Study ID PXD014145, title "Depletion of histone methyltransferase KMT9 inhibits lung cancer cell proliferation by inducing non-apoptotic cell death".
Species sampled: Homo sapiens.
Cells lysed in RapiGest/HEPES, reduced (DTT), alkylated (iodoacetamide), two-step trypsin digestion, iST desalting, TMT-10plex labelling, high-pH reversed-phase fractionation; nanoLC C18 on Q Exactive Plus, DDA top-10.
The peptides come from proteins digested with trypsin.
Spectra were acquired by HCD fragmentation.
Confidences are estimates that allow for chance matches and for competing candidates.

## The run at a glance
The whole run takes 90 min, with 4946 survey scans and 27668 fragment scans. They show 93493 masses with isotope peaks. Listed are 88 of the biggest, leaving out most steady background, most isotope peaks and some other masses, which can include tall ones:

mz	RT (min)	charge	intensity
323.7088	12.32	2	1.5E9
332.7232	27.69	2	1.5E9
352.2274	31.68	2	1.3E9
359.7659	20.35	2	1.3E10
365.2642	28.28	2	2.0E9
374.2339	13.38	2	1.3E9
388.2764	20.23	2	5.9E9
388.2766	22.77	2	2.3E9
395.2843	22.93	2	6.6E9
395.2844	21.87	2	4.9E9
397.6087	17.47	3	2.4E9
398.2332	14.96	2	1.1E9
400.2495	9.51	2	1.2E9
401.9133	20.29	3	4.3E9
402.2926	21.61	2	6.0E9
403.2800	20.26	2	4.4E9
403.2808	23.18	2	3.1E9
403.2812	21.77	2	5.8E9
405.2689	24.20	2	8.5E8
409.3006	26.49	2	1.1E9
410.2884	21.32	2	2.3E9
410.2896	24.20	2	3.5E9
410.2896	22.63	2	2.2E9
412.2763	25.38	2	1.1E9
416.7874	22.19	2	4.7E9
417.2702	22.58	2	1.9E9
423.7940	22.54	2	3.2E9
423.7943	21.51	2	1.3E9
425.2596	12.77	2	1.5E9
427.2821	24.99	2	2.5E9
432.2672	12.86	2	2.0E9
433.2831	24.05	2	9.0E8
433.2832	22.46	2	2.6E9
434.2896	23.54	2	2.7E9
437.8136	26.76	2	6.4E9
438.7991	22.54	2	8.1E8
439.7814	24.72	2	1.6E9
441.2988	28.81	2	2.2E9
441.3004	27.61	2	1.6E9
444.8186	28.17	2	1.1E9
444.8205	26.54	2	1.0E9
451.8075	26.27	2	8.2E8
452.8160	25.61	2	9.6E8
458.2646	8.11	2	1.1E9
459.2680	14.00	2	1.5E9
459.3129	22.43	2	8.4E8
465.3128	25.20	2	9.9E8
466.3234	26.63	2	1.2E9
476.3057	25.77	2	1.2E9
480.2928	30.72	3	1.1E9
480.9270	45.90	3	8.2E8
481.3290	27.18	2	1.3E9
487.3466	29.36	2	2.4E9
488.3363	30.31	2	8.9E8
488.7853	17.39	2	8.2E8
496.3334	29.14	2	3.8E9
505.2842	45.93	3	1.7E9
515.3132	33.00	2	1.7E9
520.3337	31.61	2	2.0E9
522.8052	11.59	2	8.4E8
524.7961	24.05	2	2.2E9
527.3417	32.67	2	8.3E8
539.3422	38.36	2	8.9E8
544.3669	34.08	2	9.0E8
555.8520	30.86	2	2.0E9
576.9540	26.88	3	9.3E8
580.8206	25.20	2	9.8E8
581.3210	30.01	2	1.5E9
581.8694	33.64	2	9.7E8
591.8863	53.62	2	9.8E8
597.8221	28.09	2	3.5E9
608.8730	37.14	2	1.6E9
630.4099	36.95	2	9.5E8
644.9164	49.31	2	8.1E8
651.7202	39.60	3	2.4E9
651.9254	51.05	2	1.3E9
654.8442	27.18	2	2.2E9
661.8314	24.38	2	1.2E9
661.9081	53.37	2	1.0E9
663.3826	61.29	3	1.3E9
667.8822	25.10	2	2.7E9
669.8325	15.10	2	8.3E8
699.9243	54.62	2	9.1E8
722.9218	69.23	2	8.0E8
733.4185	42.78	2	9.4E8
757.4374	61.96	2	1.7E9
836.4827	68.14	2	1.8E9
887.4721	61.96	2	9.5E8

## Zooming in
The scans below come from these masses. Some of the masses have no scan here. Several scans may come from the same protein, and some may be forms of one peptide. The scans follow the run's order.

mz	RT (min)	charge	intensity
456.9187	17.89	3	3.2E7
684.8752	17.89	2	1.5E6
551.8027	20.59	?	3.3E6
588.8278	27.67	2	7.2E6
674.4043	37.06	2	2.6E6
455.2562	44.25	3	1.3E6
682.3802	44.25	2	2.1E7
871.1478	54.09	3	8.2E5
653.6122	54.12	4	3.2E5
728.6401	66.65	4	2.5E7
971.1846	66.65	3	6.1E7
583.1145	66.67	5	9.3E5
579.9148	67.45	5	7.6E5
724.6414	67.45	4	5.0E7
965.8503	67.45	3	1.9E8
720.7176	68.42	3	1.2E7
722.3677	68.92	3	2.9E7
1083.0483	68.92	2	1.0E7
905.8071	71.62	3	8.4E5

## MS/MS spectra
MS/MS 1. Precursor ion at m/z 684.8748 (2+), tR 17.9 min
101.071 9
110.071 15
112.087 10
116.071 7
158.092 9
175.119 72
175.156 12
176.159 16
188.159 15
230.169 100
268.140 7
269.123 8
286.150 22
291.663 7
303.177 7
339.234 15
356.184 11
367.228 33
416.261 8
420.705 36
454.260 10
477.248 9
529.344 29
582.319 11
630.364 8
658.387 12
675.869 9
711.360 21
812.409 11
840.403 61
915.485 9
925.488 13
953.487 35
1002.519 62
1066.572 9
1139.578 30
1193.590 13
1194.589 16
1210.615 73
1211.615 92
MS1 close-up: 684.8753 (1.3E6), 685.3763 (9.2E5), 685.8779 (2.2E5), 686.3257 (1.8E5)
Peaks accounted for: 101.07 -> Q immonium | 110.07 -> H immonium | 112.09 -> R-17 immonium | 158.09 -> y1-17 | 175.12 -> y1 | 230.17 -> whole tag | 286.15 -> y2-17 | 303.18 -> y2 | 339.23 -> a1 | 356.18 -> b4^2 | 367.23 -> b1 | 416.26 -> y3 | 420.71 -> b5^2 | 454.26 -> b2 | 477.25 -> b6^2 | 529.34 -> y4 | 582.32 -> b3 | 658.39 -> y5 | 675.87 -> prec-18^2 | 711.36 -> b4 | 812.41 -> a5 | 840.40 -> b5 | 915.49 -> y7 | 925.49 -> a6 | 953.49 -> b6 | 1002.52 -> y8 | 1066.57 -> b7
Peptide: [TMT6plex]-HSQEELLQR
Match confidence: high, 99%
Source protein: Enhancer of mRNA-decapping protein 4 (EDC4, Q6P2E9)

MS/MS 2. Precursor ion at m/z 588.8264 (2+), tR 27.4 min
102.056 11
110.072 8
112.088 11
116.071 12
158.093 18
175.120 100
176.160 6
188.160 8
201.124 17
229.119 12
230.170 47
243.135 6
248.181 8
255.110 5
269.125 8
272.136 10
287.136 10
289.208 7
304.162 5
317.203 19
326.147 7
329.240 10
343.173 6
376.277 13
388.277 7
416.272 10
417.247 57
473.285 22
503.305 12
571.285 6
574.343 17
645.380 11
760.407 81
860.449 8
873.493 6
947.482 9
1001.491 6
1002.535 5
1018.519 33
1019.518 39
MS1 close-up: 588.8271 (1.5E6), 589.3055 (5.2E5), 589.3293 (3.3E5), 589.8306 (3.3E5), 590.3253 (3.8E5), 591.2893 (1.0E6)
Peaks accounted for: 102.06 -> E immonium | 112.09 -> R-17 immonium | 158.09 -> y1-17 | 175.12 -> y1 | 201.12 -> int(DI-28) | 229.12 -> int(DI) | 230.17 -> whole tag | 243.14 -> int(IE) | 287.14 -> y2-17 | 289.21 -> a1 | 304.16 -> y2 | 317.20 -> b1 | 388.28 -> a2 | 416.27 -> b2 | 417.25 -> y3 | 503.31 -> b3 | 574.34 -> b4 | 645.38 -> b5 | 760.41 -> b6 | 860.45 -> y8 | 873.49 -> b7 | 1002.54 -> b8
Peptide: [TMT6plex]-SVSAADIER
Match confidence: high, 99%
Source protein: Katanin p60 ATPase-containing subunit A1 (KATNA1, O75449)

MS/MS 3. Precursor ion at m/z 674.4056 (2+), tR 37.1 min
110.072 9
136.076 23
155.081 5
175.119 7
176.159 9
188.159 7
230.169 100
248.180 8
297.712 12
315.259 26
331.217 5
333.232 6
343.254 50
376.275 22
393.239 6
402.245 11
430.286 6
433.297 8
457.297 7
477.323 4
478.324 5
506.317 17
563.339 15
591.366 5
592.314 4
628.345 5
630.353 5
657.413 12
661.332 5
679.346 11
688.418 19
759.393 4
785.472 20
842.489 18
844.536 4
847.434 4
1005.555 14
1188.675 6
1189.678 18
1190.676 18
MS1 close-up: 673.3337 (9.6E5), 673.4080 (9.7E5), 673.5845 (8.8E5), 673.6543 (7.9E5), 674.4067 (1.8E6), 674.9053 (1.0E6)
Peaks accounted for: 136.08 -> Y immonium | 155.08 -> int(GP) | 230.17 -> whole tag | 315.26 -> a1 | 343.25 -> b1 | 376.28 -> y1 | 393.24 -> y6^2 | 433.30 -> y2 | 478.32 -> a2 | 506.32 -> b2 | 563.34 -> b3 | 591.37 -> y4 | 688.42 -> y5 | 785.47 -> y6 | 842.49 -> y7 | 1005.56 -> y8
Peptide: [TMT6plex]-LYGPPGTGK[TMT6plex]
Match confidence: high, 99%
Source protein: Transitional endoplasmic reticulum ATPase (VCP, P55072) (or a close relative)

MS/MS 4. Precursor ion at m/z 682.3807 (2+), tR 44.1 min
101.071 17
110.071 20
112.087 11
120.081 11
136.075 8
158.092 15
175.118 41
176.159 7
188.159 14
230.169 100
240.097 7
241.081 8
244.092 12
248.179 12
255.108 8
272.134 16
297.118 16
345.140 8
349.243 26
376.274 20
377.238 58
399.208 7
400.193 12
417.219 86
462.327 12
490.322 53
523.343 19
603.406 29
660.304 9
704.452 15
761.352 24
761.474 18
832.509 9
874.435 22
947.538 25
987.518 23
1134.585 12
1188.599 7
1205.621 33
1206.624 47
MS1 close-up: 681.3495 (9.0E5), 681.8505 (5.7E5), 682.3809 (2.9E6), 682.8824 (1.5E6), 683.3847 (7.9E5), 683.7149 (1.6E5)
Peaks accounted for: 101.07 -> Q immonium | 112.09 -> R-17 immonium | 120.08 -> F immonium | 158.09 -> y1-17 | 175.12 -> y1 | 230.17 -> whole tag | 244.09 -> int(DQ) | 272.13 -> y2-17 | 345.14 -> int(TGAD) | 349.24 -> a1 | 377.24 -> b1 | 399.21 -> y3-18 | 400.19 -> y3-17 | 417.22 -> y3 | 462.33 -> a2 | 490.32 -> b2 | 603.41 -> b3 | 660.30 -> y6 | 704.45 -> b4 | 761.35 -> y7 | 761.47 -> b5 | 832.51 -> b6 | 874.44 -> y8 | 947.54 -> b7 | 987.52 -> y9
Peptide: [TMT6plex]-FLITGADQNR
Match confidence: high, 99%
Source protein: Enhancer of mRNA-decapping protein 4 (EDC4, Q6P2E9)

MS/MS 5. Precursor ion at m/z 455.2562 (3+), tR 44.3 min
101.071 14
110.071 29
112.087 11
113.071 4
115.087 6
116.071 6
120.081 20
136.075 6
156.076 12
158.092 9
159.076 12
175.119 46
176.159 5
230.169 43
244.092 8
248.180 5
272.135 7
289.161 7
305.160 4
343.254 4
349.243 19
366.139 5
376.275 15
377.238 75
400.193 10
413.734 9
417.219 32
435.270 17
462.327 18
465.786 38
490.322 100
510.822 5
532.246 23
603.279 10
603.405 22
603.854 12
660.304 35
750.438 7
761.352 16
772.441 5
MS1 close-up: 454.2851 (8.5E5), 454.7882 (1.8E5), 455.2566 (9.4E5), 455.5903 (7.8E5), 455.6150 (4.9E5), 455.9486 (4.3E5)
The same neutral mass as scan 4, at another charge and at about the same time. Recurring here: scan 4's b1, b2, b3, y1, y3, y6 and y7.
Peaks accounted for: 101.07 -> Q immonium | 112.09 -> R-17 immonium | 120.08 -> F immonium | 158.09 -> y1-17 | 159.08 -> int(TG) | 175.12 -> y1 | 230.17 -> whole tag | 244.09 -> int(DQ) | 272.14 -> y2-17 | 289.16 -> y2 | 349.24 -> a1 | 377.24 -> b1 | 400.19 -> y3-17 | 417.22 -> y3 | 462.33 -> a2 | 490.32 -> b2 | 532.25 -> y4 | 603.28 -> y5 | 603.41 -> b3 | 660.30 -> y6 | 761.35 -> y7
Peptide: [TMT6plex]-FLITGADQNR
Match confidence: high, 99%
Source protein: Enhancer of mRNA-decapping protein 4 (EDC4, Q6P2E9)

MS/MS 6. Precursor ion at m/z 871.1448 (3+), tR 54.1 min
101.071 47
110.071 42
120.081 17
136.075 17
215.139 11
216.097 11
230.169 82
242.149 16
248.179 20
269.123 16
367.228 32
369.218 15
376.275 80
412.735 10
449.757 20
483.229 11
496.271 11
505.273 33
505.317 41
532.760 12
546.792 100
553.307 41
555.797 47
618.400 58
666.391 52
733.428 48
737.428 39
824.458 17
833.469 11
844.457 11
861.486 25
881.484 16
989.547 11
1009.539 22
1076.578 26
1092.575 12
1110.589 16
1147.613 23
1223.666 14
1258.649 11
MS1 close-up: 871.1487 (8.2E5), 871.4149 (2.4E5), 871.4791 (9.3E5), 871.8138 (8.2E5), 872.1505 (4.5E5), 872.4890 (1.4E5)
Peaks accounted for: 101.07 -> Q immonium | 110.07 -> H immonium | 215.14 -> int(TL) | 216.10 -> int(SQ) | 230.17 -> whole tag | 242.15 -> int(LQ) | 367.23 -> b1 | 369.22 -> b4^2 | 376.28 -> y1 | 412.74 -> b5^2 | 496.27 -> b7-18^2 | 505.27 -> b7^2 | 505.32 -> y2 | 546.79 -> b8-18^2 | 553.31 -> b2 | 555.80 -> b8^2 | 618.40 -> y3 | 666.39 -> b3 | 733.43 -> y4 | 737.43 -> b4 | 824.46 -> b5 | 844.46 -> y5-17 | 861.49 -> y5 | 881.48 -> b6 | 989.55 -> y6 | 1009.54 -> b7 | 1076.58 -> y7 | 1092.58 -> b8-18 | 1110.59 -> b8 | 1147.61 -> y8 | 1223.67 -> b9 | 1258.65 -> y9-17
Peptide: [TMT6plex]-HWIASGQTLLQASQQDLEK[TMT6plex]
Match confidence: high, 99%
Source protein: Liprin-beta-1 (PPFIBP1, Q86W92)

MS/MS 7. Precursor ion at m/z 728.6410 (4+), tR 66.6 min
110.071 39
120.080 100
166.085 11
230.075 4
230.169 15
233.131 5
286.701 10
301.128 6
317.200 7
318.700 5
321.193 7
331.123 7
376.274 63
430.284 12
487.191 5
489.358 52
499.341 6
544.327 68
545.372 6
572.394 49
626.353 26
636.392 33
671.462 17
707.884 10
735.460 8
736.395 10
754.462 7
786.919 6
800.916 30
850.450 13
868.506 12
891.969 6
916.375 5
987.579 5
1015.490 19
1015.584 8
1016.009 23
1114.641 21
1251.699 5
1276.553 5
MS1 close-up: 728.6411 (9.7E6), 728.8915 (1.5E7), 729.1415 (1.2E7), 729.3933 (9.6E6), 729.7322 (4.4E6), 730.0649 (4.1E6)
Peaks accounted for: 110.07 -> H immonium | 120.08 -> F immonium | 230.08 -> int(ND) | 230.17 -> whole tag | 286.70 -> y3-64^2 | 301.13 -> int(HY) | 317.20 -> b1 | 318.70 -> y3^2 | 331.12 -> int(TND) | 376.27 -> y1 | 430.28 -> b2 | 487.19 -> int(HYGE) | 489.36 -> y2 | 544.33 -> b3 | 572.39 -> y3-64 | 626.35 -> b10^2 | 636.39 -> y3 | 671.46 -> y4-64 | 707.88 -> b11^2 | 735.46 -> y4 | 736.40 -> b12^2 | 754.46 -> b5 | 800.92 -> b13^2 | 850.45 -> b14^2 | 868.51 -> b7 | 891.97 -> b15-18^2 | 1114.64 -> b9 | 1251.70 -> b10
Peptide: [TMT6plex]-SINPLGGFVHYGEVTNDFVM[Oxidation]LK[TMT6plex]
Match confidence: high, 99%
Source protein: Large ribosomal subunit protein uL3 (RPL3, P39023)

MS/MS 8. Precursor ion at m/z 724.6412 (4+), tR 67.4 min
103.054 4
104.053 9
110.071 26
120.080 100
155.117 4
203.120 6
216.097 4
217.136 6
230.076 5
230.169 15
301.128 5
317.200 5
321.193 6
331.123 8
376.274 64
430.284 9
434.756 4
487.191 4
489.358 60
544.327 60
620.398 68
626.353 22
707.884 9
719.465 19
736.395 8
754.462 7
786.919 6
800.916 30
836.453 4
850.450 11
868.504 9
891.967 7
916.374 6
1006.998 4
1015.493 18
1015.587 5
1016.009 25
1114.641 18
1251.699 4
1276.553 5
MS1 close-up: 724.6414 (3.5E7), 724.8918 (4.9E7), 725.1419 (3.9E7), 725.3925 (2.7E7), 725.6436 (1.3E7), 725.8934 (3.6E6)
Against scan 7, this peptide measures about 16.00 Da lighter. Shared peaks include that scan's b10, b10^2, b11^2, b12^2, b13^2, b14^2, y1 and y2. Moved by the same mass: scan 7's y3 to 620.40, y4 to 719.47.
Peaks accounted for: 104.05 -> M immonium | 110.07 -> H immonium | 120.08 -> F immonium | 216.10 -> int(TN) | 230.08 -> int(ND) | 230.17 -> whole tag | 301.13 -> int(HY) | 317.20 -> b1 | 331.12 -> int(TND) | 376.27 -> y1 | 430.28 -> b2 | 487.19 -> int(HYGE) | 489.36 -> y2 | 544.33 -> b3 | 620.40 -> y3 | 626.35 -> b10^2 | 707.88 -> b11^2 | 719.47 -> y4 | 736.40 -> b12^2 | 754.46 -> b5 | 800.92 -> b13^2 | 850.45 -> b14^2 | 868.50 -> b7 | 891.97 -> b15-18^2 | 1007.00 -> b17-17^2 | 1114.64 -> b9 | 1251.70 -> b10
Peptide: [TMT6plex]-SINPLGGFVHYGEVTNDFVMLK[TMT6plex]
Match confidence: high, 99%
Source protein: Large ribosomal subunit protein uL3 (RPL3, P39023)

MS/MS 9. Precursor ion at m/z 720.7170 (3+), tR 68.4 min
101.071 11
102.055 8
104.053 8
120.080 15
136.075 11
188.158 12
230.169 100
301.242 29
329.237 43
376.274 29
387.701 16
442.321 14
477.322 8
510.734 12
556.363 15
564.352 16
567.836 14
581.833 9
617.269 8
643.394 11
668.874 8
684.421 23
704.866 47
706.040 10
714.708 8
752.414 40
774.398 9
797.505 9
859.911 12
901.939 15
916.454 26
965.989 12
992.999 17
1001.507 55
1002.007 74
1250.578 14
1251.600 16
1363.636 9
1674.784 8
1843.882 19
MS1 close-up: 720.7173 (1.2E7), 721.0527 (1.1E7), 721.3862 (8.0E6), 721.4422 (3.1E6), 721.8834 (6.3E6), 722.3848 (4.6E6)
Peaks accounted for: no ion series assigned
Peptide: not identified

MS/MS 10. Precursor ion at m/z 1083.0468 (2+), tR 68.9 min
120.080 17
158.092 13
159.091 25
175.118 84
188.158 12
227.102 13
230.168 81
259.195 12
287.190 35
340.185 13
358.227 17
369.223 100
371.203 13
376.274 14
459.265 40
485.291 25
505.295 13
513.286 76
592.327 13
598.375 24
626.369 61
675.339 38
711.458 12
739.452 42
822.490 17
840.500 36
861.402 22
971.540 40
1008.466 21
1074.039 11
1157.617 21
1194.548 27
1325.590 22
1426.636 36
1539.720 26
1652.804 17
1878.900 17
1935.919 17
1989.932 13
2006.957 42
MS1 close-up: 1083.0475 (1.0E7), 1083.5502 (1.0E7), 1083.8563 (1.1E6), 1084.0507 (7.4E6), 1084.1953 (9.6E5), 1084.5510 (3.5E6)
Peaks accounted for: 120.08 -> F immonium | 158.09 -> y1-17 | 159.09 -> W immonium | 175.12 -> y1 | 227.10 -> int(PE) | 230.17 -> whole tag | 259.20 -> a1 | 287.19 -> b1 | 340.19 -> int(PEL) | 371.20 -> y3-17 | 459.27 -> y4 | 485.29 -> a3 | 513.29 -> b3 | 598.38 -> a4 | 626.37 -> b4 | 675.34 -> y6 | 711.46 -> a5 | 739.45 -> b5 | 822.49 -> b6-18 | 840.50 -> b6 | 861.40 -> y8 | 971.54 -> b7 | 1008.47 -> y9 | 1074.04 -> prec-18^2 | 1157.62 -> b8 | 1194.55 -> y10 | 1325.59 -> y11 | 1426.64 -> y12 | 1539.72 -> y13 | 1652.80 -> y14 | 1878.90 -> y16
Peptide: [TMT6plex]-GPELLTMWFGESEANVR
Match confidence: high, 99%
Source protein: Transitional endoplasmic reticulum ATPase (VCP, P55072)

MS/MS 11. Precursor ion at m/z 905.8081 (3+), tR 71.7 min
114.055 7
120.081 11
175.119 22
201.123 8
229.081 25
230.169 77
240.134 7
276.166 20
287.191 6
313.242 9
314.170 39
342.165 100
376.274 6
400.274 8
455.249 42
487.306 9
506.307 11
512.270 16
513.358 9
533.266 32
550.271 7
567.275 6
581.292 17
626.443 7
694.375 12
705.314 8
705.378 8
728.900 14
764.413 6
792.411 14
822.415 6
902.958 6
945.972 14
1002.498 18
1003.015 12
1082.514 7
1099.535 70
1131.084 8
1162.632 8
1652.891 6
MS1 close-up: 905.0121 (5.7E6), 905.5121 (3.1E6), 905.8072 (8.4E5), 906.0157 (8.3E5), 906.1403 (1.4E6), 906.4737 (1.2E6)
Peaks accounted for: 114.06 -> b1 | 175.12 -> y1 | 201.12 -> int(SI) | 229.08 -> b2 | 230.17 -> whole tag | 276.17 -> y2 | 314.17 -> a3 | 342.17 -> b3 | 455.25 -> b4 | 487.31 -> int(EK[TMT6plex]) | 512.27 -> b5 | 533.27 -> y4 | 550.27 -> y10^2 | 567.28 -> int(PPSLGD) | 581.29 -> b6-18 | 694.38 -> b7-18 | 705.31 -> y6 | 705.38 -> int(SMEK[TMT6plex]) | 728.90 -> y11^2 | 945.97 -> y15^2 | 1082.51 -> y10-17 | 1099.54 -> y10 | 1131.08 -> y19^2
Peptide: [Acetyl]-ADLLGSILSSMEK[TMT6plex]PPSLGDQETR
Match confidence: high, 99%
Source protein: Sperm-associated antigen 7 (SPAG7, O75391)

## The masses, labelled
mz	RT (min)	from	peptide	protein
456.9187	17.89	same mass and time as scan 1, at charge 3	[TMT6plex]-HSQEELLQR	EDC4
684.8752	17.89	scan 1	[TMT6plex]-HSQEELLQR	EDC4
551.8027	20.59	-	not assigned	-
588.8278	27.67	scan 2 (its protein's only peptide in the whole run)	[TMT6plex]-SVSAADIER	KATNA1 (rests on one peptide)
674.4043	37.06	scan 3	[TMT6plex]-LYGPPGTGK[TMT6plex]	VCP (or a close relative)
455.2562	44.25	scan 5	[TMT6plex]-FLITGADQNR	EDC4
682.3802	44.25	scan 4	[TMT6plex]-FLITGADQNR	EDC4
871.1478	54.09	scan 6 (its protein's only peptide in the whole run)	[TMT6plex]-HWIASGQTLLQASQQDLEK[TMT6plex]	PPFIBP1 (rests on one peptide)
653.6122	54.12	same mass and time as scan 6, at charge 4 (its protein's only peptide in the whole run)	[TMT6plex]-HWIASGQTLLQASQQDLEK[TMT6plex]	PPFIBP1 (rests on one peptide)
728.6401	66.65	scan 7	[TMT6plex]-SINPLGGFVHYGEVTNDFVM[Oxidation]LK[TMT6plex]	RPL3
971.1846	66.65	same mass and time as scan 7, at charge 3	[TMT6plex]-SINPLGGFVHYGEVTNDFVM[Oxidation]LK[TMT6plex]	RPL3
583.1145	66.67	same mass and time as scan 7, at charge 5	[TMT6plex]-SINPLGGFVHYGEVTNDFVM[Oxidation]LK[TMT6plex]	RPL3
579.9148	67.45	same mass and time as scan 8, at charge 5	[TMT6plex]-SINPLGGFVHYGEVTNDFVMLK[TMT6plex]	RPL3
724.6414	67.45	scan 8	[TMT6plex]-SINPLGGFVHYGEVTNDFVMLK[TMT6plex]	RPL3
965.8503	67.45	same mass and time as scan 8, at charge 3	[TMT6plex]-SINPLGGFVHYGEVTNDFVMLK[TMT6plex]	RPL3
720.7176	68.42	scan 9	not assigned	-
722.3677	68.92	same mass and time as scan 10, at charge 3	[TMT6plex]-GPELLTMWFGESEANVR	VCP
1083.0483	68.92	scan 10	[TMT6plex]-GPELLTMWFGESEANVR	VCP
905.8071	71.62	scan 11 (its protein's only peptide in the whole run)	[Acetyl]-ADLLGSILSSMEK[TMT6plex]PPSLGDQETR	SPAG7 (rests on one peptide)

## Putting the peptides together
- Scans 1, 4 and 5: 2 peptides of Enhancer of mRNA-decapping protein 4 (EDC4, Q6P2E9). These scans cover residues 369-378 and 966-974 of its 1401 residues.
- Scans 3 and 10: 2 peptides of Transitional endoplasmic reticulum ATPase (VCP, P55072). These scans cover residues 243-251 and 544-560 of its 806 residues. 1 of the peptides could also come from a close relative.